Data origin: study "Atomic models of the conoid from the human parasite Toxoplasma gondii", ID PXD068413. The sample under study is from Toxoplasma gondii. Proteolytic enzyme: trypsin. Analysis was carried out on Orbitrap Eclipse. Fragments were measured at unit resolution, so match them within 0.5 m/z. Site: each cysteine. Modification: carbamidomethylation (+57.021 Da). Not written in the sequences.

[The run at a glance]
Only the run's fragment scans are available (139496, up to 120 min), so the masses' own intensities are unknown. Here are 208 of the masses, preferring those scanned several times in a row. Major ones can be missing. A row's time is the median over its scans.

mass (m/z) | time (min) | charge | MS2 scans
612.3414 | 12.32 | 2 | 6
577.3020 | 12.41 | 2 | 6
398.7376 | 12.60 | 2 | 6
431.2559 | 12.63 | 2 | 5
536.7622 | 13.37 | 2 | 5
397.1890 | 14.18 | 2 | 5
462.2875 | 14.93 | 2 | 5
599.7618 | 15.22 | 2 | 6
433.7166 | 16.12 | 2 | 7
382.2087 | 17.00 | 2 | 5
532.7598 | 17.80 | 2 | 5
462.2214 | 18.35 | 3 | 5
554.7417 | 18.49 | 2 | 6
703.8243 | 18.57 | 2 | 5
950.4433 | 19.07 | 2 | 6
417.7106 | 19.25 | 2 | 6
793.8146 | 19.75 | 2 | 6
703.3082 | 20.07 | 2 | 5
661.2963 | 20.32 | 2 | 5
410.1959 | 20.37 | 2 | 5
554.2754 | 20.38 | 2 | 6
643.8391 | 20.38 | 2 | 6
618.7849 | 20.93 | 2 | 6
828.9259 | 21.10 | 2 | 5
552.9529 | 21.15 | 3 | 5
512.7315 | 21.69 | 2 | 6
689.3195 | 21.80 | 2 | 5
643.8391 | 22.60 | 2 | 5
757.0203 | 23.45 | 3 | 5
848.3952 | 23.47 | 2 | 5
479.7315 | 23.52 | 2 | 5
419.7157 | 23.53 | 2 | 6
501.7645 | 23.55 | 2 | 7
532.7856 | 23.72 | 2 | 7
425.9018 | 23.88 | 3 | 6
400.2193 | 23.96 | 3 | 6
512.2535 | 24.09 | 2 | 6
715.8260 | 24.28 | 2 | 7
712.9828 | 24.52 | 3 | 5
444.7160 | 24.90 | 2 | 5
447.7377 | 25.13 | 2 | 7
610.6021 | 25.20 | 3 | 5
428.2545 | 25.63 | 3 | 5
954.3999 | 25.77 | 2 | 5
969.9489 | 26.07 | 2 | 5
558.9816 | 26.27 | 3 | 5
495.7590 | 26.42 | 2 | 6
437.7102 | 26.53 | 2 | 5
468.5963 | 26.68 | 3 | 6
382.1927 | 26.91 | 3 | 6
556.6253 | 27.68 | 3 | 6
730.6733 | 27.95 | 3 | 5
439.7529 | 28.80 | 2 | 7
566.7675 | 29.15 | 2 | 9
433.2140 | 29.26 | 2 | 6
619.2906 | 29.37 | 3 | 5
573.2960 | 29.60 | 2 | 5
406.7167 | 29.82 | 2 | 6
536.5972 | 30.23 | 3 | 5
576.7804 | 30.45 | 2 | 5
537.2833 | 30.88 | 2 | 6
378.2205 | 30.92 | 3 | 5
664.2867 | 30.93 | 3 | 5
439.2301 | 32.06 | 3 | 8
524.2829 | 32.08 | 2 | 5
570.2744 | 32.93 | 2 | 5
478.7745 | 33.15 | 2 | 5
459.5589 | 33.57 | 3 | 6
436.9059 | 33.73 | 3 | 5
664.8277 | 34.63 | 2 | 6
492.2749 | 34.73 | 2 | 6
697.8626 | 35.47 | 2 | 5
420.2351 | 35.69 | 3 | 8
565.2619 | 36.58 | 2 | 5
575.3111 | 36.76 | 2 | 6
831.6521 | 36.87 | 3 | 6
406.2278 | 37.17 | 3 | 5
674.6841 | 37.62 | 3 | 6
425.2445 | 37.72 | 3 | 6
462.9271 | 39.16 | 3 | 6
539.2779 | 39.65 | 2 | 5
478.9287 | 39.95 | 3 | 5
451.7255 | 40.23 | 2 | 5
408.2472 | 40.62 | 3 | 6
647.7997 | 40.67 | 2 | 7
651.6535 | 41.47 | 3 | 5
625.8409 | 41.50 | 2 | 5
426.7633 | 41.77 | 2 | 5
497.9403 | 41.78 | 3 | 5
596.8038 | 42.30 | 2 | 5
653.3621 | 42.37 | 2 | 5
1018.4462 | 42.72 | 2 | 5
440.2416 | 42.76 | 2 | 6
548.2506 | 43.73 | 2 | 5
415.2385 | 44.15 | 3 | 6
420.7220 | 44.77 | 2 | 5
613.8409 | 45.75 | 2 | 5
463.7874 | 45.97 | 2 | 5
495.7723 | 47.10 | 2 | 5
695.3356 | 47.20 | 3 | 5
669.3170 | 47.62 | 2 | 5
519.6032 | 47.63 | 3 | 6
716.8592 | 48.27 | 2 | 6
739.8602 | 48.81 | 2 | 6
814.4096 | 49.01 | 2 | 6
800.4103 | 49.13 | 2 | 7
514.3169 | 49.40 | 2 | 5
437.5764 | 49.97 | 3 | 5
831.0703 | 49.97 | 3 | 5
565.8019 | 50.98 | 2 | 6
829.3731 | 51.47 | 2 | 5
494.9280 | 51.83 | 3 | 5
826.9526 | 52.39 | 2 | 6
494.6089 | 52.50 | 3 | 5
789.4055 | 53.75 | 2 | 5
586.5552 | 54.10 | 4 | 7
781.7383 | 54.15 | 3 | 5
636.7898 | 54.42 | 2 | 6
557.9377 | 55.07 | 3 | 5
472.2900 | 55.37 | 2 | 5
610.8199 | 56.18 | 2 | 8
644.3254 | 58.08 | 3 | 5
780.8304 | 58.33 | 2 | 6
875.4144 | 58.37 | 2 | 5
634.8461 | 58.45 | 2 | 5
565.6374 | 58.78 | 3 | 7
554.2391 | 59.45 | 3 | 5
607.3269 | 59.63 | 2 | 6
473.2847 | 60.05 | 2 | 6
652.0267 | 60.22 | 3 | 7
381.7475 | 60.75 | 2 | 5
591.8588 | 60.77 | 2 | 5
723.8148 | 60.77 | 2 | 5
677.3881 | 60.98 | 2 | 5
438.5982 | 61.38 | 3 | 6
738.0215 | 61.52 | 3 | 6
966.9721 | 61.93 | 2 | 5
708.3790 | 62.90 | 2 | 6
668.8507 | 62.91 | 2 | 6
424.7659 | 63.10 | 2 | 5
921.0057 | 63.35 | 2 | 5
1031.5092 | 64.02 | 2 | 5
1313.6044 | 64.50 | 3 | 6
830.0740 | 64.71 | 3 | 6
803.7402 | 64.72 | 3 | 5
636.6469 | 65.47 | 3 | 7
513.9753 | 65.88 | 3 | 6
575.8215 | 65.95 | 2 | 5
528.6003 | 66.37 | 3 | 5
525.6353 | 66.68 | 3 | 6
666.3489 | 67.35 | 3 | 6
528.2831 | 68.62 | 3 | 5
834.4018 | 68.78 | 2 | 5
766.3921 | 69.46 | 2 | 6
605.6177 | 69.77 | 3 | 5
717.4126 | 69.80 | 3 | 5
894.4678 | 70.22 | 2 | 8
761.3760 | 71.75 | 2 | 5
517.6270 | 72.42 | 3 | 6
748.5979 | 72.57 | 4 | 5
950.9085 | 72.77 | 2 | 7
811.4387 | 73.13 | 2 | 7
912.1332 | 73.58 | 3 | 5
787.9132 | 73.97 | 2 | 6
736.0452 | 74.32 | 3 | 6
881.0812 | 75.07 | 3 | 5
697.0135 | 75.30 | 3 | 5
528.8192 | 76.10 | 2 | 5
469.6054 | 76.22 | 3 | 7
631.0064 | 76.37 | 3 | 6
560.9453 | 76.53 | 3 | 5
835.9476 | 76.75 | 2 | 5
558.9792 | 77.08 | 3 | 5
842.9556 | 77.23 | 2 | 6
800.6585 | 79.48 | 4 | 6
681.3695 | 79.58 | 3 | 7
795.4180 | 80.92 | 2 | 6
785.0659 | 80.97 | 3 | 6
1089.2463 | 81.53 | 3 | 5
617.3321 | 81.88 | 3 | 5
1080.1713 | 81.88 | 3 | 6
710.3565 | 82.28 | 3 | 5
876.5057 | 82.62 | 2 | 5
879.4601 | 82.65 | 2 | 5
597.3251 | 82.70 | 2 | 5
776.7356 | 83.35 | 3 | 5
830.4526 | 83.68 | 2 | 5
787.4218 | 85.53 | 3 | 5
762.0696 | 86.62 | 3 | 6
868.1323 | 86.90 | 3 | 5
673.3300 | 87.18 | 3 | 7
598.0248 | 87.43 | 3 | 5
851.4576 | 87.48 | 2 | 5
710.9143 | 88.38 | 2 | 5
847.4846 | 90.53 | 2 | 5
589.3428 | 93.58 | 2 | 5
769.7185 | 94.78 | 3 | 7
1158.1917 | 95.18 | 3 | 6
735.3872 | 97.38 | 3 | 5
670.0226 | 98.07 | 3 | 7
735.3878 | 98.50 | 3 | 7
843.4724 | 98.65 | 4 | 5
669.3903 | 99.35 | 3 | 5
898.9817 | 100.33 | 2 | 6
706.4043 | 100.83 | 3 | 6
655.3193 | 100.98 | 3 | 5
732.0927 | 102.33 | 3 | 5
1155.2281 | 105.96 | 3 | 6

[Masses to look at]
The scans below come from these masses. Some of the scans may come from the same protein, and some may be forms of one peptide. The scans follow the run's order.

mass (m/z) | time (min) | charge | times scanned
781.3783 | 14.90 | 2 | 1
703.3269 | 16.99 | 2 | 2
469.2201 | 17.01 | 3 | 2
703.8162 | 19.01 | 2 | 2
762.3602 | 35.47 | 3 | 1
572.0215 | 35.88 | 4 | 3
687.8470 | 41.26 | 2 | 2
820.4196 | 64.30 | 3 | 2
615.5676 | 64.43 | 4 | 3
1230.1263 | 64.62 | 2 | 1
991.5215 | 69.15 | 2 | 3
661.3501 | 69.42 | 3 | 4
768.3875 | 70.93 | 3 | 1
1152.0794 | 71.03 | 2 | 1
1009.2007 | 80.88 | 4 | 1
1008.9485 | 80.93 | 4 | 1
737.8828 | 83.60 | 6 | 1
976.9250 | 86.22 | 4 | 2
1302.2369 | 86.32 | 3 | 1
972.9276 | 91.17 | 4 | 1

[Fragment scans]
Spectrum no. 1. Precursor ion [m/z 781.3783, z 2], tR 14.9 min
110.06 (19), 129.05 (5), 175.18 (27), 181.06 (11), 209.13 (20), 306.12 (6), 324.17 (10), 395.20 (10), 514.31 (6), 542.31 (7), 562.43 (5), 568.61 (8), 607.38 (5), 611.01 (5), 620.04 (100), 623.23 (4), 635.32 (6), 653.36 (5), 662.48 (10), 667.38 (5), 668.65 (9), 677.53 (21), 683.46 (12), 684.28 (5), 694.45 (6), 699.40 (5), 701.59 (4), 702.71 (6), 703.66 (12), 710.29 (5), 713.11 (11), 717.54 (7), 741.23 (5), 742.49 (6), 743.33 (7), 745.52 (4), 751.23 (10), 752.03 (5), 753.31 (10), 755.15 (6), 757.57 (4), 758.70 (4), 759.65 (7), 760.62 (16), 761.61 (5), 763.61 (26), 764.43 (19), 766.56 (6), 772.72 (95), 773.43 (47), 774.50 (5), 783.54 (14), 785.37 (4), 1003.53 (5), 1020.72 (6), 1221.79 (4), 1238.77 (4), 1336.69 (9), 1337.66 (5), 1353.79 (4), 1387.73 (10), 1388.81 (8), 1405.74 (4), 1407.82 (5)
Sequence: HADAFSGVNTSSGRR (prob. 0.99)
Protein: Uncharacterized protein (TGME49_315510, A0A125YVR2)
Matched peaks:
175.18 y1
562.43 y5
1238.77 y12
620.04 y12(2+)
1353.79 y13
677.53 y13(2+)
713.11 y14(2+)
209.13 b2
324.17 b3
395.20 b4
542.31 b5
785.37 b8
1387.73 b14
1003.53 y10-NH3
1336.69 y13-NH3
306.12 b3-H2O
181.06 a2
514.31 a5
772.72 prec-H2O(2+)
1337.66 y13-NH3 isotope
1388.81 b14 isotope

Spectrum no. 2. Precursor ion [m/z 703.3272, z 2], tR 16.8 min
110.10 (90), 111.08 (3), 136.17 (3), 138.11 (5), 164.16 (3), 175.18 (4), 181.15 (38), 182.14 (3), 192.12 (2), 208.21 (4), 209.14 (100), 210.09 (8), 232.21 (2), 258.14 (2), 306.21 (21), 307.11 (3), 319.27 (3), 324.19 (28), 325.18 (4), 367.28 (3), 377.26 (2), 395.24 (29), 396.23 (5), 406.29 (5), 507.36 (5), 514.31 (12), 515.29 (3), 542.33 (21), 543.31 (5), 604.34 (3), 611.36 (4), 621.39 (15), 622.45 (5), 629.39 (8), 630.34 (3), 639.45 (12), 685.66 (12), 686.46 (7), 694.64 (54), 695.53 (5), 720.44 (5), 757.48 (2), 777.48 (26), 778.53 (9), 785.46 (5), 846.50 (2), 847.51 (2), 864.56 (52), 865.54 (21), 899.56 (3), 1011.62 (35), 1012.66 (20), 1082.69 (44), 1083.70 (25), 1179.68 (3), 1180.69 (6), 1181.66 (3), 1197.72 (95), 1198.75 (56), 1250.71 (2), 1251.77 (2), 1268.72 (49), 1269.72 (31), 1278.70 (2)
Relative to scan 1, this peptide measures about 156.10 Da lighter. The peaks in common include scan 1's b2, b3, b4, b5, b8 and y1. Moved by the same mass: scan 1's y5 to 406.29 (y4 here), y12 to 1082.69 (y11 here), y13 to 1197.72 (y12 here).
Sequence: HADAFSGVNTSSGR (prob. 0.99)
Protein: Uncharacterized protein (TGME49_315510, A0A125YVR2)
Matched peaks:
175.18 y1
232.21 y2
319.27 y3
406.29 y4
507.36 y5
621.39 y6
720.44 y7
777.48 y8
864.56 y9
1011.62 y10
1082.69 y11
1197.72 y12
1268.72 y13
209.14 b2
324.19 b3
395.24 b4
542.33 b5
629.39 b6
785.46 b8
899.56 b9
604.34 y6-NH3
846.50 y9-H2O
847.51 y9-NH3
1179.68 y12-H2O
1180.69 y12-NH3
1250.71 y13-H2O
306.21 b3-H2O
377.26 b4-H2O
611.36 b6-H2O
181.15 a2
367.28 a4
514.31 a5
757.48 a8
694.64 prec-H2O(2+)
396.23 b4 isotope
543.31 b5 isotope
622.45 y6 isotope
630.34 b6 isotope
778.53 y8 isotope
865.54 y9 isotope
1012.66 y10 isotope
1083.70 y11 isotope
1181.66 y12-NH3 isotope
1198.75 y12 isotope
1269.72 y13 isotope

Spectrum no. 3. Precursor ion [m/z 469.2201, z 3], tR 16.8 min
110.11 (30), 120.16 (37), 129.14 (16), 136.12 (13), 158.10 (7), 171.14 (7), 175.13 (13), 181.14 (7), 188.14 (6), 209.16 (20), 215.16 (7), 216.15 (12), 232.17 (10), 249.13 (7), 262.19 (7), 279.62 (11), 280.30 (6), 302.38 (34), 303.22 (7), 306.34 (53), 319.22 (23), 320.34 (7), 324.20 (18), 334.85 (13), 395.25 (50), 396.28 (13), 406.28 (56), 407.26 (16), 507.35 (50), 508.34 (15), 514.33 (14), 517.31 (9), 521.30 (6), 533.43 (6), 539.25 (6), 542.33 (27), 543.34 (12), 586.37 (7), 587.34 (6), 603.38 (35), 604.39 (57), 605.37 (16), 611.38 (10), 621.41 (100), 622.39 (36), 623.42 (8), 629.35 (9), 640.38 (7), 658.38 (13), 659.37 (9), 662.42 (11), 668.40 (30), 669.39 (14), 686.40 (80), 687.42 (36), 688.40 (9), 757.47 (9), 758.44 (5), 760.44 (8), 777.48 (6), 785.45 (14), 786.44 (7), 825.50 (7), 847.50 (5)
The same neutral mass as scan 2, at another charge and at about the same time. Shared peaks include that scan's b8, y1, y2, y3, y4, y5, y6 and y8.
Sequence: HADAFSGVNTSSGR (prob. 0.99)
Protein: Uncharacterized protein (TGME49_315510, A0A125YVR2)
Matched peaks:
175.13 y1
232.17 y2
319.22 y3
406.28 y4
507.35 y5
621.41 y6
777.48 y8
209.16 b2
324.20 b3
395.25 b4
542.33 b5
629.35 b6
686.40 b7
785.45 b8
158.10 y1-NH3
215.16 y2-NH3
603.38 y6-H2O
604.39 y6-NH3
760.44 y8-NH3
847.50 y9-NH3
611.38 b6-H2O
668.40 b7-H2O
334.85 b7-H2O(2+)
181.14 a2
514.33 a5
110.11 imm(H)
120.16 imm(F)
396.28 b4 isotope
407.26 y4 isotope
508.34 y5 isotope
543.34 b5 isotope
605.37 y6-NH3 isotope
622.39 y6 isotope
669.39 b7-H2O isotope
687.42 b7 isotope
786.44 b8 isotope

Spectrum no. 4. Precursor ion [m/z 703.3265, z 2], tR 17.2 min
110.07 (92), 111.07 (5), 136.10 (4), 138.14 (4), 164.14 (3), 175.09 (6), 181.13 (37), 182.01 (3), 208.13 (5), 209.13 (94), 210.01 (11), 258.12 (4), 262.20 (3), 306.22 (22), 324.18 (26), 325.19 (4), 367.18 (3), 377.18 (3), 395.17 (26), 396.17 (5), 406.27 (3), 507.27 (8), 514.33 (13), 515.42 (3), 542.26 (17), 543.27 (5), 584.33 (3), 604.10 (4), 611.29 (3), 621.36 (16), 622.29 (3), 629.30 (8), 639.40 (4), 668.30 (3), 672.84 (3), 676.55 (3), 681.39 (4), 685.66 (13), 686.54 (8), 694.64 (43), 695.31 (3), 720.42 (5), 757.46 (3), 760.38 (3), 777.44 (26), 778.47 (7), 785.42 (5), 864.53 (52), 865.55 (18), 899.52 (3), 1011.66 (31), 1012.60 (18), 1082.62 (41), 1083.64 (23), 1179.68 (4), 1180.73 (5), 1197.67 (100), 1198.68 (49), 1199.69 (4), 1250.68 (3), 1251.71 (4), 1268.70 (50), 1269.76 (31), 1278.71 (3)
The same neutral mass as scan 3, at another charge and at about the same time. The peaks in common include that scan's b5, b6, b8, y1, y4, y5, y6 and y8.
Sequence: HADAFSGVNTSSGR (prob. 0.99)
Protein: Uncharacterized protein (TGME49_315510, A0A125YVR2)
Matched peaks:
175.09 y1
406.27 y4
507.27 y5
621.36 y6
720.42 y7
777.44 y8
864.53 y9
1011.66 y10
1082.62 y11
1197.67 y12
1268.70 y13
209.13 b2
324.18 b3
395.17 b4
542.26 b5
629.30 b6
785.42 b8
899.52 b9
760.38 y8-NH3
1179.68 y12-H2O
1250.68 y13-H2O
1251.71 y13-NH3
306.22 b3-H2O
377.18 b4-H2O
611.29 b6-H2O
668.30 b7-H2O
181.13 a2
367.18 a4
514.33 a5
757.46 a8
694.64 prec-H2O(2+)
396.17 b4 isotope
543.27 b5 isotope
622.29 y6 isotope
778.47 y8 isotope
865.55 y9 isotope
1012.60 y10 isotope
1083.64 y11 isotope
1198.68 y12 isotope
1269.76 y13 isotope

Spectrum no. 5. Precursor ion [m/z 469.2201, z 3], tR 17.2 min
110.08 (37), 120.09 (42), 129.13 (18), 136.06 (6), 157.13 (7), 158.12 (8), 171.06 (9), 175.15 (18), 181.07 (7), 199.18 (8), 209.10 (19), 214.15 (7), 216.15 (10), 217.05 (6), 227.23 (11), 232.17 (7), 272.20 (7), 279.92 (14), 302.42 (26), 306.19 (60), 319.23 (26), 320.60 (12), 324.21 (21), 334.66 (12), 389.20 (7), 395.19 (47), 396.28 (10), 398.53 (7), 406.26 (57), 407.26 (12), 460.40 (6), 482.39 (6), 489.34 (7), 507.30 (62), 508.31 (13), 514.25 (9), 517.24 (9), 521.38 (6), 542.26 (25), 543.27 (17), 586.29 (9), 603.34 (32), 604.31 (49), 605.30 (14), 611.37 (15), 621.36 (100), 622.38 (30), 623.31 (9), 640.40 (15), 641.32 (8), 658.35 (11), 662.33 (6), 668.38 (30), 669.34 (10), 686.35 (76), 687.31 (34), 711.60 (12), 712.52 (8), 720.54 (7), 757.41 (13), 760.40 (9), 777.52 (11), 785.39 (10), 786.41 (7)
The same precursor as scan 3 and at about the same time. Shared peaks include that scan's b8, y1, y2, y3, y4, y5, y6 and y8.
Sequence: HADAFSGVNTSSGR (prob. 0.99)
Protein: Uncharacterized protein (TGME49_315510, A0A125YVR2)
Matched peaks:
175.15 y1
232.17 y2
319.23 y3
406.26 y4
507.30 y5
621.36 y6
720.54 y7
777.52 y8
209.10 b2
324.21 b3
395.19 b4
542.26 b5
686.35 b7
785.39 b8
157.13 y1-H2O
158.12 y1-NH3
214.15 y2-H2O
489.34 y5-H2O
603.34 y6-H2O
604.31 y6-NH3
760.40 y8-NH3
306.19 b3-H2O
611.37 b6-H2O
668.38 b7-H2O
334.66 b7-H2O(2+)
181.07 a2
514.25 a5
110.08 imm(H)
120.09 imm(F)
396.28 b4 isotope
407.26 y4 isotope
508.31 y5 isotope
605.30 y6-NH3 isotope
622.38 y6 isotope
669.34 b7-H2O isotope
687.31 b7 isotope

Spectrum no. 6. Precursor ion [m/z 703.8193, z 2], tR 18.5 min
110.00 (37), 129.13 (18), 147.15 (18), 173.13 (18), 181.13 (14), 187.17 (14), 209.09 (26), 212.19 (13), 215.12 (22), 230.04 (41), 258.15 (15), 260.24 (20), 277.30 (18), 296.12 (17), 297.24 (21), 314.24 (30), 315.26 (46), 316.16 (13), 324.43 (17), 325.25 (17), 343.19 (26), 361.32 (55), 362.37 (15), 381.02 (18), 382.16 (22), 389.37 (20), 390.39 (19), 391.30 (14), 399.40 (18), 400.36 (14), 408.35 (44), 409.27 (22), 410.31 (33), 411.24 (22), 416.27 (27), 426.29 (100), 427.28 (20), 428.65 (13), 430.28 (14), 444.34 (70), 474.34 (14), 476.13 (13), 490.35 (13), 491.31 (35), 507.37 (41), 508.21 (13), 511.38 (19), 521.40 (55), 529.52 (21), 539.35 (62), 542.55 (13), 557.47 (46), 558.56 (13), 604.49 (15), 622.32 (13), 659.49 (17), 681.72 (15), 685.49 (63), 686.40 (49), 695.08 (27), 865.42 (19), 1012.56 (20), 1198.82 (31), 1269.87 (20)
Relative to scan 2, this peptide measures about 0.98 Da heavier. The peaks in common include scan 2's b2, b3 and y5.
Sequence: HADAFSGVN(+0.98)TSSGR (prob. 0.95)
Protein: Uncharacterized protein (TGME49_315510, A0A125YVR2)
Matched peaks:
507.37 y5
622.32 y6
361.32 y7(2+)
865.42 y9
1012.56 y10
1198.82 y12
1269.87 y13
209.09 b2
324.43 b3
215.12 y2-NH3
490.35 y5-NH3
181.13 a2
296.12 a3
542.55 y11(2+) or b5
695.08 prec-H2O(2+)
508.21 y5 isotope

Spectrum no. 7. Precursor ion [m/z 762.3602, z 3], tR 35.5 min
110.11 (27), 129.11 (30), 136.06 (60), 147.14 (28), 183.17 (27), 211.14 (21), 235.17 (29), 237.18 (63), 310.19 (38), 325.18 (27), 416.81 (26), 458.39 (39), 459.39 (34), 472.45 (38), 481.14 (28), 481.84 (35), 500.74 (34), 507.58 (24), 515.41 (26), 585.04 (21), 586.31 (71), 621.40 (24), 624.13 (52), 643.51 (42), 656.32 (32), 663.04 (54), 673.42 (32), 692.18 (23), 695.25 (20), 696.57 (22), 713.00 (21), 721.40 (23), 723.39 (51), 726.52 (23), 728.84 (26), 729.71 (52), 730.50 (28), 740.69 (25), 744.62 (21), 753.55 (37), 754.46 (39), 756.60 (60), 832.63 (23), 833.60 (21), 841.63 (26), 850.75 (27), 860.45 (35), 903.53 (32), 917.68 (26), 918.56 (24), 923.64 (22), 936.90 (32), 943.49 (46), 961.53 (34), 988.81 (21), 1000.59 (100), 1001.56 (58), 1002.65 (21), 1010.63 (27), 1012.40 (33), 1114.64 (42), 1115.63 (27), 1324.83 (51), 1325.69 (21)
Sequence: VYDHAHHTPLNPDDSYLYK (prob. 0.99)
Protein: Uncharacterized protein (TGME49_315510, A0A125YVR2)
Matched peaks:
147.14 y1
310.19 y2
673.42 y5
903.53 y7
1000.59 y8
1114.64 y9
1324.83 y11
663.04 y11(2+)
1012.40 y17(2+)
729.71 y18(3+)
515.41 b4
723.39 b6
860.45 b7
961.53 b8
481.14 b8(2+)
643.51 b11(2+)
692.18 b12(2+)
988.81 b17(2+)
129.11 y1-H2O
943.49 b8-H2O
740.69 b13-H2O(2+)
235.17 a2
586.31 y4 or b5
841.63 b15-H2O(2+) or y14-H2O(2+)
850.75 y14(2+) or b15(2+)
756.60 prec-H2O(3+)
110.11 imm(H)
136.06 imm(Y)
1001.56 y8 isotope
1115.63 y9 isotope
1325.69 y11 isotope

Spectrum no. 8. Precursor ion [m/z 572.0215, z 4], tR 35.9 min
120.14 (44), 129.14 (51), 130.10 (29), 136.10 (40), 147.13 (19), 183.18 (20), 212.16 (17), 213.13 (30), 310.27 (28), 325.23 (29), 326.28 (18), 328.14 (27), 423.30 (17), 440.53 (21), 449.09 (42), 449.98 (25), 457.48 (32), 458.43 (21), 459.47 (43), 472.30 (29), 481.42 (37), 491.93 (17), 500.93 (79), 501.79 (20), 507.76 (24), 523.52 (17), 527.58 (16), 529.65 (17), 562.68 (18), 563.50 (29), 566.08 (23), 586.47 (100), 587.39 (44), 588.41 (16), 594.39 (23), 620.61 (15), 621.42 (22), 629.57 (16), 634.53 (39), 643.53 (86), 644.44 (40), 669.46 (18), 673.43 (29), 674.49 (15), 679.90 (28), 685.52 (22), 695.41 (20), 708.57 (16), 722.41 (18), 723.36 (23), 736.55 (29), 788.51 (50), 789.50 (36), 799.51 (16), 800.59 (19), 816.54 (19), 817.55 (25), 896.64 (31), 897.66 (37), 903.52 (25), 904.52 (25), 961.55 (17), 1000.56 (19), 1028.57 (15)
The same neutral mass as scan 7, in a different charge state and at about the same time. The peaks in common include scan 7's b8, b8(2+), b11(2+), y1, y2, y5, y7 and y8.
Sequence: VYDHAHHTPLNPDDSYLYK (prob. 0.99)
Protein: Uncharacterized protein (TGME49_315510, A0A125YVR2)
Matched peaks:
147.13 y1
310.27 y2
423.30 y3
586.47 y4
673.43 y5
788.51 y6
903.52 y7
1000.56 y8
500.93 y8(2+)
723.36 b6
961.55 b8
481.42 b8(2+)
643.53 b11(2+)
129.14 y1-H2O
634.53 b11-H2O(2+)
695.41 a6
136.10 imm(Y)
587.39 y4 isotope
674.49 y5 isotope

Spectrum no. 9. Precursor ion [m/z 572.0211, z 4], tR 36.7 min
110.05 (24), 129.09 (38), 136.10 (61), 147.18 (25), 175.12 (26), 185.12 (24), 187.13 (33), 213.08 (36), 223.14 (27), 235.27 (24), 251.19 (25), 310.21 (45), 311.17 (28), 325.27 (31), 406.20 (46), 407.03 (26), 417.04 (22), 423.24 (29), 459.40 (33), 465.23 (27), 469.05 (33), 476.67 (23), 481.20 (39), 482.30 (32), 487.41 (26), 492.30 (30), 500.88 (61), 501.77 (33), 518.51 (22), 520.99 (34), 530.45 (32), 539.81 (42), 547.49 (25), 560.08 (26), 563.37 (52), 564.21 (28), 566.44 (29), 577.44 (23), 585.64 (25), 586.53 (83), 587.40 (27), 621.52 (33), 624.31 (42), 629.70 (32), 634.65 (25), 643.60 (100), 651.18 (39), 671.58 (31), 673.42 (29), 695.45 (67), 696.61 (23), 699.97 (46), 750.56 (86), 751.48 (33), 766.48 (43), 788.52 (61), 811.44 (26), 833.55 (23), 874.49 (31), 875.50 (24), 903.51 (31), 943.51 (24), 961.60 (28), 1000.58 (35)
The same precursor as scan 8. The peaks in common include scan 8's b11(2+), y1, y2, y3, y5, y6, y7 and y8.
Sequence: VYDHAHHTPLNPDDSYLYK (prob. 0.99)
Protein: Uncharacterized protein (TGME49_315510, A0A125YVR2)
Matched peaks:
147.18 y1
310.21 y2
423.24 y3
673.42 y5
788.52 y6
903.51 y7
1000.58 y8
961.60 b8
643.60 b11(2+)
943.51 b8-H2O
577.44 b10-H2O(2+)
634.65 b11-H2O(2+)
235.27 a2
487.41 a4
586.53 y4 or b10(2+)
110.05 imm(H)
136.10 imm(Y)

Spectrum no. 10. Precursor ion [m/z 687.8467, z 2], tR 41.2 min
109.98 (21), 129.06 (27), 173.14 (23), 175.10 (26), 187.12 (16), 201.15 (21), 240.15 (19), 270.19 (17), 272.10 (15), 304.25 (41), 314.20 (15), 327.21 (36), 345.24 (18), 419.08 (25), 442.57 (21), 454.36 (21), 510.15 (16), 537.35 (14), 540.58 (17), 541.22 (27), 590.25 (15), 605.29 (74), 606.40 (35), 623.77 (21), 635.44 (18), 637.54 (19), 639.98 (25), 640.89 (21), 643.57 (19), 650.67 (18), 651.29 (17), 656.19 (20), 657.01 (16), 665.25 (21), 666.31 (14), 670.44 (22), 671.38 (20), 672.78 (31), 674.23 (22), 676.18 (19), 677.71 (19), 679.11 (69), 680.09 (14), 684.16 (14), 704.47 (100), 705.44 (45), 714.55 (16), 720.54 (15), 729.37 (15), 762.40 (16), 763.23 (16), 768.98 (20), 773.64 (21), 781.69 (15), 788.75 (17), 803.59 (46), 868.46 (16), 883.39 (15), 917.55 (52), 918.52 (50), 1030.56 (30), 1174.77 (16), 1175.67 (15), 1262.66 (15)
Sequence: LSGSLNVVGEDER (prob. 0.99)
Protein: Uncharacterized protein (TGME49_315510, A0A125YVR2)
Matched peaks:
175.10 y1
304.25 y2
419.08 y3
605.29 y5
704.47 y6
803.59 y7
917.55 y8
1030.56 y9
1174.77 y11
201.15 b2
345.24 b4
240.15 b3-H2O
327.21 b4-H2O
173.14 a2
679.11 prec-H2O(2+)
606.40 y5 isotope
705.44 y6 isotope
1175.67 y11 isotope

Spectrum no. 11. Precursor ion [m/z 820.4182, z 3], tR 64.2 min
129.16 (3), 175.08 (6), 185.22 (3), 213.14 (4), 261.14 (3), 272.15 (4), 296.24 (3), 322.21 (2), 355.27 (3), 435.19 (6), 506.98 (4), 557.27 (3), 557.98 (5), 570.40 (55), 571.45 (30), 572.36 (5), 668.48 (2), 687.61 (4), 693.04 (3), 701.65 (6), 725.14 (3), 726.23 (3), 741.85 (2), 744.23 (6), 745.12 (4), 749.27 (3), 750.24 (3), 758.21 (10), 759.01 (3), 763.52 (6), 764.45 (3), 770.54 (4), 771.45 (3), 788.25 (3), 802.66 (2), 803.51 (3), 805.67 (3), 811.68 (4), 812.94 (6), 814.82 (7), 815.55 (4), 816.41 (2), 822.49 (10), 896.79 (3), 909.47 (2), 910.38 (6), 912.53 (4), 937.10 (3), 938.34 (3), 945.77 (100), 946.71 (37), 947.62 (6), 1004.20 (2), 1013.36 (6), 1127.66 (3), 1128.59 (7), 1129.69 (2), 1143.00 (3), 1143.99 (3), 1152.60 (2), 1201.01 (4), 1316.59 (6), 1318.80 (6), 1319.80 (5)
Sequence: RYDRPVPQEPYIPYDPNALR (prob. 0.90)
Protein: Uncharacterized protein (TGME49_315510, A0A125YVR2)
Matched peaks:
175.08 y1
570.40 y5
1318.80 y11
1013.36 y17(2+)
435.19 b3
701.65 b11(2+)
758.21 b12(2+)
770.54 b6-NH3
129.16 a1
945.77 b15(2+) or y8
1319.80 y11 isotope

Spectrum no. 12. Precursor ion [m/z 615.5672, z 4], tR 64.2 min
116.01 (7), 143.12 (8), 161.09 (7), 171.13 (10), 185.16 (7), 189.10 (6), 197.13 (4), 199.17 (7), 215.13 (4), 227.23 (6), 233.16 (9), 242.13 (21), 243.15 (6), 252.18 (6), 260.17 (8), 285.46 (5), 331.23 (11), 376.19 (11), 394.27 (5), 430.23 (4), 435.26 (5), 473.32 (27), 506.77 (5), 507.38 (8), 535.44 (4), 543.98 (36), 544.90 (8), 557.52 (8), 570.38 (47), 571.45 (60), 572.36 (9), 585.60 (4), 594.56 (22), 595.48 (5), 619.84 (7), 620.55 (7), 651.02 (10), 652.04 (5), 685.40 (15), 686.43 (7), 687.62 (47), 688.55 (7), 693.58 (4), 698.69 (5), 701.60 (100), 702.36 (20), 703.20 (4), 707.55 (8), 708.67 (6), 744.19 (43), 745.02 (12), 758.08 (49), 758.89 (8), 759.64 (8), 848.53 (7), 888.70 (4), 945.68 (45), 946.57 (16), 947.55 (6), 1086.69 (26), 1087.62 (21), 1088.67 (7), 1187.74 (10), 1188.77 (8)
The same neutral mass as scan 11, in a different charge state and at about the same time. Recurring here: that scan's b3, b11(2+), b12(2+) and y5.
Sequence: RYDRPVPQEPYIPYDPNALR (prob. 0.99)
Protein: Uncharacterized protein (TGME49_315510, A0A125YVR2)
Matched peaks:
473.32 y4
570.38 y5
685.40 y6
848.53 y7
435.26 b3
394.27 b6(2+)
506.77 b8(2+)
571.45 b9(2+)
619.84 b10(2+)
701.60 b11(2+)
758.08 b12(2+)
1086.69 b18(2+)
651.02 y11-H2O(2+)
945.68 b15(2+) or y8
686.43 y6 isotope

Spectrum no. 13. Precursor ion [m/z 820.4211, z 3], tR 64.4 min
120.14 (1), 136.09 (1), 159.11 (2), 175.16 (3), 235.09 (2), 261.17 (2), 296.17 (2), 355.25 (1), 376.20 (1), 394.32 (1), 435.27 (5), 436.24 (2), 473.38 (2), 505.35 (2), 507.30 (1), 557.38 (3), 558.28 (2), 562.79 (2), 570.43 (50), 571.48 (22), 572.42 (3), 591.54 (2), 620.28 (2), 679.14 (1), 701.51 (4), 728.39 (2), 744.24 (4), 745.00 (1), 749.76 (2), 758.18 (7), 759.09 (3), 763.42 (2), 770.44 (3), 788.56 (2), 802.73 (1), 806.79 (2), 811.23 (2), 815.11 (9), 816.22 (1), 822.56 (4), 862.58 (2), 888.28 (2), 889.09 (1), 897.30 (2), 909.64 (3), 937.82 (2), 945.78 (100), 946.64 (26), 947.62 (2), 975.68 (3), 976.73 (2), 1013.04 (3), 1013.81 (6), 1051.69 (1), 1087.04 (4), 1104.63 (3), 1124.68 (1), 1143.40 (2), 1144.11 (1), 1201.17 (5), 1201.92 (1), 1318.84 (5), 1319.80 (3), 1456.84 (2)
The same neutral mass as scan 12, in a different charge state and at about the same time. Recurring here: scan 12's b3, b11(2+), b12(2+) and y5.
Sequence: RYDRPVPQEPYIPYDPNALR (prob. 0.99)
Protein: Uncharacterized protein (TGME49_315510, A0A125YVR2)
Matched peaks:
175.16 y1
570.43 y5
1318.84 y11
788.56 y13(2+)
1013.04 y17(2+)
435.27 b3
591.54 b4
296.17 b4(2+)
701.51 b11(2+)
758.18 b12(2+)
945.78 b15(2+)
770.44 b6-NH3
1319.80 y11 isotope

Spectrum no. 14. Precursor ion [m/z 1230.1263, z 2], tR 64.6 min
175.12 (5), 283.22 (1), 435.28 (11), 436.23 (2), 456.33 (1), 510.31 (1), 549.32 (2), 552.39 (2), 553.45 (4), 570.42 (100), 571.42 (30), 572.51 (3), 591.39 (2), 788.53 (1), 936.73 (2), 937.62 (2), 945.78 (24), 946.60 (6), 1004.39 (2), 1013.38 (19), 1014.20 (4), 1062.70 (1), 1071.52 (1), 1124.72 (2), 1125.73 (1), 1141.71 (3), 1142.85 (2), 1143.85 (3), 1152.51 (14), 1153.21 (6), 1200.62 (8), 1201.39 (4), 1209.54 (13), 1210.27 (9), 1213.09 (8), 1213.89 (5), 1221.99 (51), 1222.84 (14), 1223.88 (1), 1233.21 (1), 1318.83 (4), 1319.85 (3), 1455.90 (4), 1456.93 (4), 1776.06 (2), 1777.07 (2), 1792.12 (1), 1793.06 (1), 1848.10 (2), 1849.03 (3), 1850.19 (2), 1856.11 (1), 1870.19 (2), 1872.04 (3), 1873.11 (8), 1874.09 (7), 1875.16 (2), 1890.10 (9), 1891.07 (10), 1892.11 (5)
The same neutral mass as scan 13, at another charge and at about the same time. The peaks in common include that scan's b3, b4, y1, y5, y11 and y17(2+).
Sequence: RYDRPVPQEPYIPYDPNALR (prob. 0.90)
Protein: Uncharacterized protein (TGME49_315510, A0A125YVR2)
Matched peaks:
175.12 y1
570.42 y5
1318.83 y11
1013.38 y17(2+)
1152.51 y19(2+)
435.28 b3
591.39 b4
1141.71 b9
1890.10 b15
553.45 y5-NH3
1124.72 b9-NH3
1872.04 b15-H2O
1873.11 b15-NH3
945.78 y8 or b15(2+)
436.23 b3 isotope
571.42 y5 isotope
1125.73 b9-NH3 isotope
1142.85 b9 isotope
1319.85 y11 isotope
1874.09 b15-NH3 isotope
1891.07 b15 isotope

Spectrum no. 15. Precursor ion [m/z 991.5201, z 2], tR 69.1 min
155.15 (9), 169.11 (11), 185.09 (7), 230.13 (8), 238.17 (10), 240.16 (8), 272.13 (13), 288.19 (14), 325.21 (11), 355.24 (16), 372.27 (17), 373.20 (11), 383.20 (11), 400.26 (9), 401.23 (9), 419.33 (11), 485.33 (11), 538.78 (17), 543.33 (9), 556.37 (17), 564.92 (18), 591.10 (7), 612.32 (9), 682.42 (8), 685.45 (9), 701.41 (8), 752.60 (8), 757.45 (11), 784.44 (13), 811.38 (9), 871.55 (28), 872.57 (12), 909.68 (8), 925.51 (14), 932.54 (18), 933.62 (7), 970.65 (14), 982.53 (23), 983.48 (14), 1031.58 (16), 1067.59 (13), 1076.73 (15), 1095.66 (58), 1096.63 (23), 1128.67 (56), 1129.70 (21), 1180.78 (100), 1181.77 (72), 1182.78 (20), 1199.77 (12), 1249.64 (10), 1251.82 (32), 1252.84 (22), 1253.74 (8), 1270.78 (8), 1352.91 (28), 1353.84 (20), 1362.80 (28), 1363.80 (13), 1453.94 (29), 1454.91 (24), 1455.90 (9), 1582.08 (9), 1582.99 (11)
Sequence: ETGLQTTAPLVSVEHFPR (prob. 0.99)
Protein: Uncharacterized protein (TGME49_315510, A0A125YVR2)
Matched peaks:
419.33 y3
556.37 y4
685.45 y5
871.55 y7
970.65 y8
1180.78 y10
591.10 y10(2+)
1251.82 y11
1352.91 y12
1453.94 y13
1582.08 y14
288.19 b3
401.23 b4
612.32 b6-H2O
784.44 y6 or b8-H2O
982.53 prec-H2O(2+)
872.57 y7 isotope
1181.77 y10 isotope
1252.84 y11 isotope
1353.84 y12 isotope
1454.91 y13 isotope
1582.99 y14 isotope

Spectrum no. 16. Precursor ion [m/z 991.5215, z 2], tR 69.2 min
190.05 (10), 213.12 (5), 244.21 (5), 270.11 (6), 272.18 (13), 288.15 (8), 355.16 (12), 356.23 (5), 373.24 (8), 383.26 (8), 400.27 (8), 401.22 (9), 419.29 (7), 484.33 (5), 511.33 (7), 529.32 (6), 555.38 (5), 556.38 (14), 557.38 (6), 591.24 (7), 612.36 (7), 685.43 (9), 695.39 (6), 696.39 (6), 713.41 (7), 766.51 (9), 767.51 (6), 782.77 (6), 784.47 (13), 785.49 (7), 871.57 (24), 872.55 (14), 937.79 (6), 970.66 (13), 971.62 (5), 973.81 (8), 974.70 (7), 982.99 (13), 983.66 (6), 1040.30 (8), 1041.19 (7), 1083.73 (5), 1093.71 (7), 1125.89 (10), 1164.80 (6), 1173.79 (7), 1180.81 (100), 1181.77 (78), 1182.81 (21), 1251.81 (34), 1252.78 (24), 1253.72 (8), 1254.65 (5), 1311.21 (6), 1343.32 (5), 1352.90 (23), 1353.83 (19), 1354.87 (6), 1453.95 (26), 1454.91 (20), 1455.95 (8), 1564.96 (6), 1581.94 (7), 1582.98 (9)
The same precursor as scan 15 and at about the same time. The peaks in common include scan 15's y5, y7, y8, y10, y11, y12, y13 and y14.
Sequence: ETGLQTTAPLVSVEHFPR (prob. 0.99)
Protein: Uncharacterized protein (TGME49_315510, A0A125YVR2)
Matched peaks:
272.18 y2
419.29 y3
556.38 y4
685.43 y5
871.57 y7
970.66 y8
1180.81 y10
1251.81 y11
1352.90 y12
1453.95 y13
1581.94 y14
288.15 b3
401.22 b4
529.32 b5
766.51 y6-H2O
1564.96 y14-NH3
213.12 b2-H2O
270.11 b3-H2O
383.26 b4-H2O
511.33 b5-H2O
612.36 b6-H2O
713.41 b7-H2O
1093.71 b11-H2O
373.24 a4
784.47 b8-H2O or y6
557.38 y4 isotope
872.55 y7 isotope
971.62 y8 isotope
1181.77 y10 isotope
1252.78 y11 isotope
1353.83 y12 isotope
1454.91 y13 isotope

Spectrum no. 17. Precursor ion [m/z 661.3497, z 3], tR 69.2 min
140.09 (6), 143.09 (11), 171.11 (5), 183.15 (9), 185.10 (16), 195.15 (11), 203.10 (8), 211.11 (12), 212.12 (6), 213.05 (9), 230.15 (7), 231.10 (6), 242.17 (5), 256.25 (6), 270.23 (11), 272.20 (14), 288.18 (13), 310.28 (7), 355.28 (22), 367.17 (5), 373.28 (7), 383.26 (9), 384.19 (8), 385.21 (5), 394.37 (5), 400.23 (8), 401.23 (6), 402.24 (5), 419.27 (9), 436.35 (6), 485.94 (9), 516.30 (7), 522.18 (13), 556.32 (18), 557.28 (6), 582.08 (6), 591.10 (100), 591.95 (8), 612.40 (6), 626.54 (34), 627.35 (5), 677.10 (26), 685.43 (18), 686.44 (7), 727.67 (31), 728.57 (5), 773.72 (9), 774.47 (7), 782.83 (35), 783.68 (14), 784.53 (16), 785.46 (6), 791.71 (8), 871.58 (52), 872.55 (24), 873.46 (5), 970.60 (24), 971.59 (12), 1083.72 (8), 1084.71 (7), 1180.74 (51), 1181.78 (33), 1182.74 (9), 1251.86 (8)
The same neutral mass as scan 16, at another charge and at about the same time. Shared peaks include scan 16's b3, y2, y3, y5, y7, y8, y10 and y11.
Sequence: ETGLQTTAPLVSVEHFPR (prob. 0.99)
Protein: Uncharacterized protein (TGME49_315510, A0A125YVR2)
Matched peaks:
272.20 y2
419.27 y3
685.43 y5
784.53 y6
871.58 y7
436.35 y7(2+)
970.60 y8
485.94 y8(2+)
1083.72 y9
1180.74 y10
591.10 y10(2+)
1251.86 y11
626.54 y11(2+)
677.10 y12(2+)
727.67 y13(2+)
791.71 y14(2+)
288.18 b3
782.83 b15(2+)
582.08 y10-H2O(2+)
270.23 b3-H2O
383.26 b4-H2O
612.40 b6-H2O
773.72 b15-H2O(2+)
203.10 a2
373.28 a4
556.32 y4 or b11(2+)
686.44 y5 isotope
872.55 y7 isotope
971.59 y8 isotope
1084.71 y9 isotope
1181.78 y10 isotope

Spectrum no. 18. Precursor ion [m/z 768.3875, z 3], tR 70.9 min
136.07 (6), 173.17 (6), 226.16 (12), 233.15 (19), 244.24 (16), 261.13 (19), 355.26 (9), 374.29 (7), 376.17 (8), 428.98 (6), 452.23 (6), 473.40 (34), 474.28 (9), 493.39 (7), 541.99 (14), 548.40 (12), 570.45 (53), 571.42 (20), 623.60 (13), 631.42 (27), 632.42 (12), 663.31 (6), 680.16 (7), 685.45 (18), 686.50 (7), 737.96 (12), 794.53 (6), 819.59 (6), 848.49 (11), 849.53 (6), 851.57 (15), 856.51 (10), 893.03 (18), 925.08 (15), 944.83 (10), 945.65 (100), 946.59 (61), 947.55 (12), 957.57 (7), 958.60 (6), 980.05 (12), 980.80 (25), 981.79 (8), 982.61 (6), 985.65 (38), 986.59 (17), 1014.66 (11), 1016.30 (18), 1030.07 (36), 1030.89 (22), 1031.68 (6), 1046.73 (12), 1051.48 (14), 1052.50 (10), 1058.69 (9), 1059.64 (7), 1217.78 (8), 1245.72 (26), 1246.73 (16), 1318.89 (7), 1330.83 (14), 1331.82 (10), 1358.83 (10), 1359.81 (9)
Against scan 11, this peptide measures about 156.09 Da lighter. Shared peaks include that scan's y5 and y11. Shifted by that mass, divided by the ion's charge: that scan's b11(2+) to 623.60 (b10(2+) here), b12(2+) to 680.16 (b11(2+) here).
Sequence: YDRPVPQEPYIPYDPNALR (prob. 0.99)
Protein: Uncharacterized protein (TGME49_315510, A0A125YVR2)
Matched peaks:
473.40 y4
570.45 y5
685.45 y6
848.49 y7
945.65 y8
1058.69 y9
1318.89 y11
631.42 b5
856.51 b7
428.98 b7(2+)
985.65 b8
493.39 b8(2+)
541.99 b9(2+)
1245.72 b10
623.60 b10(2+)
1358.83 b11
680.16 b11(2+)
261.13 b2-H2O
957.57 a8
474.28 y4 isotope
571.42 y5 isotope
632.42 b5 isotope
686.50 y6 isotope
849.53 y7 isotope
946.59 y8 isotope
986.59 b8 isotope
1059.64 y9 isotope
1246.73 b10 isotope
1359.81 b11 isotope

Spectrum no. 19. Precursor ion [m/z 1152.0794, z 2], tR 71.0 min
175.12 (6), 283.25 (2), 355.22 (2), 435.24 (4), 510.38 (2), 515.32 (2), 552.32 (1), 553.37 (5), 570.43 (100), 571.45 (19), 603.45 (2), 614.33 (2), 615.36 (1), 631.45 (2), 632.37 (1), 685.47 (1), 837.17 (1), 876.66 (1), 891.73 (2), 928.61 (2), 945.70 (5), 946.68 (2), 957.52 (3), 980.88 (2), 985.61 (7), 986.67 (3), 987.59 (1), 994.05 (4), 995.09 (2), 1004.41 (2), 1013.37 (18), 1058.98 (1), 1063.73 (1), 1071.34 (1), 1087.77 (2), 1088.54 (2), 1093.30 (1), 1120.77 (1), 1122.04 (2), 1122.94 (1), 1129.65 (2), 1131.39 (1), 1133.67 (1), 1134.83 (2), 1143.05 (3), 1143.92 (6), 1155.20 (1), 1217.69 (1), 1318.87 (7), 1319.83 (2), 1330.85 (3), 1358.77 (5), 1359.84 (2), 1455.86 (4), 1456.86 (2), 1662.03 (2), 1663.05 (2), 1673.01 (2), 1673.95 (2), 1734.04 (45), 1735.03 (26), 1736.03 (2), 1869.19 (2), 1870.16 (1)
The same neutral mass as scan 18, at another charge and at about the same time. Recurring here: scan 18's b8, b11, y5, y8 and y11.
Sequence: YDRPVPQEPYIPYDPNALR (prob. 0.99)
Protein: Uncharacterized protein (TGME49_315510, A0A125YVR2)
Matched peaks:
175.12 y1
570.43 y5
945.70 y8
1318.87 y11
1673.01 y14
1013.37 y17(2+)
435.24 b3
985.61 b8
1358.77 b11
1455.86 b12
1734.04 b14
553.37 y5-NH3
1004.41 y17-H2O(2+)
957.52 a8
1330.85 a11
1143.05 prec-H2O(2+)
571.45 y5 isotope
946.68 y8 isotope
986.67 b8 isotope
1319.83 y11 isotope
1359.84 b11 isotope
1456.86 b12 isotope
1673.95 y14 isotope
1735.03 b14 isotope

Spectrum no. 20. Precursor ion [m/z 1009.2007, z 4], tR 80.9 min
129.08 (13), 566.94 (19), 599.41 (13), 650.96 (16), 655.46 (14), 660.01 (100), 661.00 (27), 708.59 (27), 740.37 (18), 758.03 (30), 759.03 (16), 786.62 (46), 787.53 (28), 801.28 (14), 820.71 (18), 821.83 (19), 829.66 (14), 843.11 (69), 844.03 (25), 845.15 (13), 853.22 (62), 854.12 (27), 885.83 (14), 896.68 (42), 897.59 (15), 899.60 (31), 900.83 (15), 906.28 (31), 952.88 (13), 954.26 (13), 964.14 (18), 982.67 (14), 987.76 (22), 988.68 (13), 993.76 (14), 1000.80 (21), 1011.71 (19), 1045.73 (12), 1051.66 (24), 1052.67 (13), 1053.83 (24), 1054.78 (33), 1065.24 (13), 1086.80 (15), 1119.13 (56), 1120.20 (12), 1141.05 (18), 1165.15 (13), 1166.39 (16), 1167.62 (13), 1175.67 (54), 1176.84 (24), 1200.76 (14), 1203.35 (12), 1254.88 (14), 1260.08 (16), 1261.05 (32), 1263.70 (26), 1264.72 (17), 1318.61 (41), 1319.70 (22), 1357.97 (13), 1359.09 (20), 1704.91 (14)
Sequence: KTCGAHSDCDADPVGLLESDLSPESQPDPFHAGM(+15.99)TFK picked at isotope +1 (prob. 0.98)
Protein: Uncharacterized protein (TGME49_315510, A0A125YVR2)
Matched peaks:
599.41 y5
1051.66 y9
1263.70 y11
1704.91 y15
853.22 y15(2+)
896.68 y16(2+)
821.83 y22(3+)
1260.08 y23(2+)
655.46 b6
566.94 b10(2+)
1318.61 b12
660.01 b12(2+)
708.59 b13(2+)
758.03 b14(2+)
786.62 b15(2+)
843.11 b16(2+)
899.60 b17(2+)
964.14 b18(2+)
1065.24 b20(2+)
1165.15 b22(2+)
1166.39 y10 or y21-H2O(2+)
1052.67 y9 isotope
1264.72 y11 isotope
1319.70 b12 isotope

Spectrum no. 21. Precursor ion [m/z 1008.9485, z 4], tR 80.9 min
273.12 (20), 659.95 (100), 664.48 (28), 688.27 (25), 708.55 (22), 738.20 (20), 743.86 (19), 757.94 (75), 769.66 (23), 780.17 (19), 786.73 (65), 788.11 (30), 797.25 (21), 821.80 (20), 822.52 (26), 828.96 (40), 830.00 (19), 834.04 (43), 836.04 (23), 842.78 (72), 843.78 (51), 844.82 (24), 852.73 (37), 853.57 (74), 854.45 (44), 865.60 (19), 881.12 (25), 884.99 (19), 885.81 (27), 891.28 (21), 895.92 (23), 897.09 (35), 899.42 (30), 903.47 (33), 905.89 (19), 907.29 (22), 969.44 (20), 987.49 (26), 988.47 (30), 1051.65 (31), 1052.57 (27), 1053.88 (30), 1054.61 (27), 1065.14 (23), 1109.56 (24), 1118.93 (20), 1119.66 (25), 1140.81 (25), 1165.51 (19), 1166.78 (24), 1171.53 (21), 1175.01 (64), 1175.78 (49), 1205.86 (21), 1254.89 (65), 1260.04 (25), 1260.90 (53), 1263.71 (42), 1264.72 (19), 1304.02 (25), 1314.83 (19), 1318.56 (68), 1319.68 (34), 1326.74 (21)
Sequence: KTCGAHSDCDADPVGLLESDLSPESQPDPFHAGM(+15.99)TFK (prob. 0.90)
Protein: Uncharacterized protein (TGME49_315510, A0A125YVR2)
Matched peaks:
1051.65 y9
1263.71 y11
1118.93 y20(2+)
1175.01 y21(2+)
821.80 y22(3+)
1260.04 y23(2+)
1318.56 b12
659.95 b12(2+)
708.55 b13(2+)
757.94 b14(2+)
786.73 b15(2+)
899.42 b17(2+)
1065.14 b20(2+)
852.73 b24(3+)
1264.72 y11 isotope
1319.68 b12 isotope

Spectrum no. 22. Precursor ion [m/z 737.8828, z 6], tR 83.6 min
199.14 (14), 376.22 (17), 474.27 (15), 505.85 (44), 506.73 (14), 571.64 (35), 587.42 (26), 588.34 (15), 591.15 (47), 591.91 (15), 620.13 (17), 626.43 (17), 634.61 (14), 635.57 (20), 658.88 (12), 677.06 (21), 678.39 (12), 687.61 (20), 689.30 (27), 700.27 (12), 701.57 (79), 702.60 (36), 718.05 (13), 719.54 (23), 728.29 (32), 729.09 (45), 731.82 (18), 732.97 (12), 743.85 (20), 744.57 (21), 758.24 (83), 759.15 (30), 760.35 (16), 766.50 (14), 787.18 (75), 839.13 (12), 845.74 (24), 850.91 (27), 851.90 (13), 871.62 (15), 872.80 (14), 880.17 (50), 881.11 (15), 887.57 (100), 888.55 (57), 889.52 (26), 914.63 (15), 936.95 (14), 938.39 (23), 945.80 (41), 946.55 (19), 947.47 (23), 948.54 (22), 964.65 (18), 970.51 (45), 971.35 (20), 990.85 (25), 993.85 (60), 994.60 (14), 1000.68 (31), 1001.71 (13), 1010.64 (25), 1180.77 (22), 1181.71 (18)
Relative to scan 13, this peptide measures about 1963.01 Da heavier. Shared peaks include that scan's b4, b11(2+), b12(2+) and b15(2+).
Sequence: RYDRPVPQEPYIPYDPNALRETGLQTTAPLVSVEHFPR (prob. 0.90)
Protein: Uncharacterized protein (TGME49_315510, A0A125YVR2)
Matched peaks:
970.51 y8
626.43 y11(2+)
591.15 b4
787.18 b6
571.64 b9(2+)
701.57 b11(2+)
758.24 b12(2+)
945.80 b15(2+)
993.85 b16(2+)
971.35 y8 isotope

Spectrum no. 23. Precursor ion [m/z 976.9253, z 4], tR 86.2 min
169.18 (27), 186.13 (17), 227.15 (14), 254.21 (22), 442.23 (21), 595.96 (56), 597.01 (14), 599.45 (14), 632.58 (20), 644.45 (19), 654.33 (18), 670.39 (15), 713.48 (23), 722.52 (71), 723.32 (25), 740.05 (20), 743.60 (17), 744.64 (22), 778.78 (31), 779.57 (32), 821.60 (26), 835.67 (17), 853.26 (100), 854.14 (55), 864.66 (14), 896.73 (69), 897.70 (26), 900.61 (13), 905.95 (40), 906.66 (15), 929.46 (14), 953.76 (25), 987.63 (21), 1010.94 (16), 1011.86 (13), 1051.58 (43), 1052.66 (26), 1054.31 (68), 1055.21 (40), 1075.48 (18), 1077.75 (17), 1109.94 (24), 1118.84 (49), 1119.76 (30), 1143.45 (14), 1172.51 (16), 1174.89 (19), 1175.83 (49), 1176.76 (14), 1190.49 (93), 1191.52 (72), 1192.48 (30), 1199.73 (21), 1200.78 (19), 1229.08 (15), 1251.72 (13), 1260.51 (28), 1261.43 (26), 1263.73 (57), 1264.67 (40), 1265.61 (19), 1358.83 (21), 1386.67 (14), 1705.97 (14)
Compared with scan 21, the neutral mass is about 128.09 Da lighter. Recurring here: scan 21's y9, y11, y20(2+), y22(3+) and y23(2+). Shifted by that mass, divided by the ion's charge: scan 21's b12 to 1190.49 (b11 here), b12(2+) to 595.96 (b11(2+) here), b13(2+) to 644.45 (b12(2+) here), b15(2+) to 722.52 (b14(2+) here), b17(2+) to 835.67 (b16(2+) here).
Sequence: TCGAHSDCDADPVGLLESDLSPESQPDPFHAGM(+15.99)TFK (prob. 0.90)
Protein: Uncharacterized protein (TGME49_315510, A0A125YVR2)
Matched peaks:
599.45 y5
670.39 y6
1051.58 y9
1263.73 y11
632.58 y11(2+)
740.05 y13(2+)
853.26 y15(2+)
896.73 y16(2+)
1010.94 y18(2+)
1054.31 y19(2+)
1118.84 y20(2+)
821.60 y22(3+)
1260.51 y23(2+)
905.95 y25(3+)
1075.48 b10
1190.49 b11
595.96 b11(2+)
644.45 b12(2+)
1386.67 b13
722.52 b14(2+)
778.78 b15(2+)
835.67 b16(2+)
1172.51 b11-H2O
1052.66 y9 isotope
1191.52 b11 isotope
1264.67 y11 isotope

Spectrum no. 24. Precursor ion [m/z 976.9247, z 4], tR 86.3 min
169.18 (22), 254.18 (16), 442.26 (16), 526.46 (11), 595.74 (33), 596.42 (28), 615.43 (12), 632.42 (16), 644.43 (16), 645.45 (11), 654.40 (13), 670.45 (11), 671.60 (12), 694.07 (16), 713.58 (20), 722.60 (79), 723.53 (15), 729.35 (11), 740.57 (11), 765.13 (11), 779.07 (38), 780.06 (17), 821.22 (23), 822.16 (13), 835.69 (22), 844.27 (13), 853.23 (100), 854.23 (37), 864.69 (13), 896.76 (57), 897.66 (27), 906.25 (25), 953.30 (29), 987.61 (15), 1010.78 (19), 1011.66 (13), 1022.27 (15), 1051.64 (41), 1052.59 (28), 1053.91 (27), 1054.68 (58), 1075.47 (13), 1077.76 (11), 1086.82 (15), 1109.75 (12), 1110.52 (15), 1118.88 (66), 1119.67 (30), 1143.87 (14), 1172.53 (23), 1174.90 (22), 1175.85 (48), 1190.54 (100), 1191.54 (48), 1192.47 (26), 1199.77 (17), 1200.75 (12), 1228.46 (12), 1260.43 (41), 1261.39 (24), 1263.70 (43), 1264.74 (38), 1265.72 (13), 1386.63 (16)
The same precursor as scan 23 and at about the same time. Shared peaks include scan 23's y11, y11(2+), y15(2+), y16(2+), y18(2+), y20(2+), y23(2+) and y25(3+).
Sequence: TCGAHSDCDADPVGLLESDLSPESQPDPFHAGM(+15.99)TFK (prob. 0.90)
Protein: Uncharacterized protein (TGME49_315510, A0A125YVR2)
Matched peaks:
670.45 y6
1051.64 y9
526.46 y9(2+)
1263.70 y11
632.42 y11(2+)
853.23 y15(2+)
896.76 y16(2+)
953.30 y17(2+)
1010.78 y18(2+)
1118.88 y20(2+)
1260.43 y23(2+)
906.25 y25(3+)
729.35 b7
1075.47 b10
1190.54 b11
595.74 b11(2+)
644.43 b12(2+)
1386.63 b13
694.07 b13(2+)
722.60 b14(2+)
779.07 b15(2+)
835.69 b16(2+)
1109.75 y20-H2O(2+)
1172.53 b11-H2O
1052.59 y9 isotope
1191.54 b11 isotope
1264.74 y11 isotope

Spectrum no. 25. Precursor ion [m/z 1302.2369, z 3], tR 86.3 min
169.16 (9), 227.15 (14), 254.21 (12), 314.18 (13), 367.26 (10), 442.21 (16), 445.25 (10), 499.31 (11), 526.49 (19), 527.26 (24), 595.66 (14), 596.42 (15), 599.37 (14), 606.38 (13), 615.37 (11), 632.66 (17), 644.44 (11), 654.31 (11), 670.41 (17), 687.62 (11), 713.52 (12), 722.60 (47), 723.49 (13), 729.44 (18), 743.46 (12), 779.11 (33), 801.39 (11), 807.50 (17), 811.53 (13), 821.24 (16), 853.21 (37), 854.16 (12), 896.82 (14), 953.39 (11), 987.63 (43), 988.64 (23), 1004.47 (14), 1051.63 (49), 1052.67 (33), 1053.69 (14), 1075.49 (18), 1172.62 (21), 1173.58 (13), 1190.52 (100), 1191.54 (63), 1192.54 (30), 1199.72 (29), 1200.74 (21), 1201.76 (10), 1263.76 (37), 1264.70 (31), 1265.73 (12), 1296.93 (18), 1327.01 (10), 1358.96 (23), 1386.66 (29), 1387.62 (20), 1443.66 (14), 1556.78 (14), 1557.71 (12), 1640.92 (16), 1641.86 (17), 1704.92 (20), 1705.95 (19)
Same neutral mass as scan 23, in a different charge state and at about the same time. Shared peaks include scan 23's b15(2+), y5, y6, y9, y11, y11(2+), y15(2+) and y16(2+).
Sequence: TCGAHSDCDADPVGLLESDLSPESQPDPFHAGM(+15.99)TFK (prob. 0.90)
Protein: Uncharacterized protein (TGME49_315510, A0A125YVR2)
Matched peaks:
599.37 y5
670.41 y6
807.50 y7
1051.63 y9
526.49 y9(2+)
1263.76 y11
632.66 y11(2+)
1704.92 y15
853.21 y15(2+)
896.82 y16(2+)
527.26 b5
729.44 b7
445.25 b8(2+)
1004.47 b9
1075.49 b10
1190.52 b11
644.44 b12(2+)
1386.66 b13
1443.66 b14
722.60 b14(2+)
1556.78 b15
779.11 b15(2+)
499.31 a5
1172.62 y32(3+) or b11-H2O
1052.67 y9 isotope
1191.54 b11 isotope
1264.70 y11 isotope
1387.62 b13 isotope
1557.71 b15 isotope
1705.95 y15 isotope

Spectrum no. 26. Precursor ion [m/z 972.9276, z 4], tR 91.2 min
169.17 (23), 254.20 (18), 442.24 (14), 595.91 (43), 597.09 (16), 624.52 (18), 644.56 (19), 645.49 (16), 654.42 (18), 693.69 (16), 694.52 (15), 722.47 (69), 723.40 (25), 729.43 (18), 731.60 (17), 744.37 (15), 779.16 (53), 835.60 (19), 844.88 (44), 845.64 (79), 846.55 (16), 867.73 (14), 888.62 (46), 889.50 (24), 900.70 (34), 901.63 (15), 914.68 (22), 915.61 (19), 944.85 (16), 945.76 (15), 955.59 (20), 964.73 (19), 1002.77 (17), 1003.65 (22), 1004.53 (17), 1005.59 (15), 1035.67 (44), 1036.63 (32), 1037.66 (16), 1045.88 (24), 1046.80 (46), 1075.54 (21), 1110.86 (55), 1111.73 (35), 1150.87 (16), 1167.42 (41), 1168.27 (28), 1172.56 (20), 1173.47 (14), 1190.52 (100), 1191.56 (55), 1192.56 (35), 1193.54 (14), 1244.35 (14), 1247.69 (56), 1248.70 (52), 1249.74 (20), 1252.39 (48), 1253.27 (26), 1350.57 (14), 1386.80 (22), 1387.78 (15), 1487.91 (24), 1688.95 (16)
Compared with scan 24, this peptide measures about 15.99 Da lighter. Shared peaks include that scan's b7, b10, b11, b11(2+), b12(2+), b13, b14(2+) and b15(2+). Moved by the same mass, divided by the ion's charge: that scan's y6 to 654.42, y9 to 1035.67, y11 to 1247.69, y11(2+) to 624.52, y15(2+) to 844.88.
Sequence: TCGAHSDCDADPVGLLESDLSPESQPDPFHAGMTFK (prob. 0.99)
Protein: Uncharacterized protein (TGME49_315510, A0A125YVR2)
Matched peaks:
654.42 y6
1035.67 y9
1150.87 y10
1247.69 y11
624.52 y11(2+)
1688.95 y15
844.88 y15(2+)
888.62 y16(2+)
1002.77 y18(2+)
1110.86 y20(2+)
1252.39 y23(2+)
1350.57 y25(2+)
900.70 y25(3+)
729.43 b7
1075.54 b10
1190.52 b11
595.91 b11(2+)
644.56 b12(2+)
1386.80 b13
722.47 b14(2+)
779.16 b15(2+)
1172.56 b11-H2O
1167.42 y21(2+) or y32(3+)
1036.63 y9 isotope
1173.47 b11-H2O isotope
1191.56 b11 isotope
1248.70 y11 isotope
1387.78 b13 isotope

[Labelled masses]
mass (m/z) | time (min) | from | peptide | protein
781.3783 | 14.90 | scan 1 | HADAFSGVNTSSGRR | Uncharacterized protein (A0A125YVR2)
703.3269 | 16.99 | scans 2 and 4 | HADAFSGVNTSSGR | Uncharacterized protein (A0A125YVR2)
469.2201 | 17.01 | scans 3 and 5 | HADAFSGVNTSSGR | Uncharacterized protein (A0A125YVR2)
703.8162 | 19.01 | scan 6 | HADAFSGVN(+0.98)TSSGR | Uncharacterized protein (A0A125YVR2)
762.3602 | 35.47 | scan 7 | VYDHAHHTPLNPDDSYLYK | Uncharacterized protein (A0A125YVR2)
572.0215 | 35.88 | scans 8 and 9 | VYDHAHHTPLNPDDSYLYK | Uncharacterized protein (A0A125YVR2)
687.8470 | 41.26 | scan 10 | LSGSLNVVGEDER | Uncharacterized protein (A0A125YVR2)
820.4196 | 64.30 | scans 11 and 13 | RYDRPVPQEPYIPYDPNALR | Uncharacterized protein (A0A125YVR2)
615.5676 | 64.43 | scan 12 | RYDRPVPQEPYIPYDPNALR | Uncharacterized protein (A0A125YVR2)
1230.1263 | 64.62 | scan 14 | RYDRPVPQEPYIPYDPNALR | Uncharacterized protein (A0A125YVR2)
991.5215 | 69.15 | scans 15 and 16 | ETGLQTTAPLVSVEHFPR | Uncharacterized protein (A0A125YVR2)
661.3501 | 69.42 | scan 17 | ETGLQTTAPLVSVEHFPR | Uncharacterized protein (A0A125YVR2)
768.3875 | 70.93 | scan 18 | YDRPVPQEPYIPYDPNALR | Uncharacterized protein (A0A125YVR2)
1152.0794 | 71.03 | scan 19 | YDRPVPQEPYIPYDPNALR | Uncharacterized protein (A0A125YVR2)
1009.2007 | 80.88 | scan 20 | KTCGAHSDCDADPVGLLESDLSPESQPDPFHAGM(+15.99)TFK picked at isotope +1 | Uncharacterized protein (A0A125YVR2)
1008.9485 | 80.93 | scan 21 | KTCGAHSDCDADPVGLLESDLSPESQPDPFHAGM(+15.99)TFK | Uncharacterized protein (A0A125YVR2)
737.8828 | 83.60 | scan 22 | RYDRPVPQEPYIPYDPNALRETGLQTTAPLVSVEHFPR | Uncharacterized protein (A0A125YVR2)
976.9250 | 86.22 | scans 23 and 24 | TCGAHSDCDADPVGLLESDLSPESQPDPFHAGM(+15.99)TFK | Uncharacterized protein (A0A125YVR2)
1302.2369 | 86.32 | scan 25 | TCGAHSDCDADPVGLLESDLSPESQPDPFHAGM(+15.99)TFK | Uncharacterized protein (A0A125YVR2)
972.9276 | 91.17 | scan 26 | TCGAHSDCDADPVGLLESDLSPESQPDPFHAGMTFK | Uncharacterized protein (A0A125YVR2)

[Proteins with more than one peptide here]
- Scans 1, 2, 3, 4, 5, 6, 7, 8, 9, 10, 11, 12, 13, 14, 15, 16, 17, 18, 19, 20, 21, 22, 23, 24, 25 and 26: 10 peptides of Uncharacterized protein (TGME49_315510, A0A125YVR2). These scans cover residues 263-281, 290-342, 348-384 and 416-428 of its 460 residues.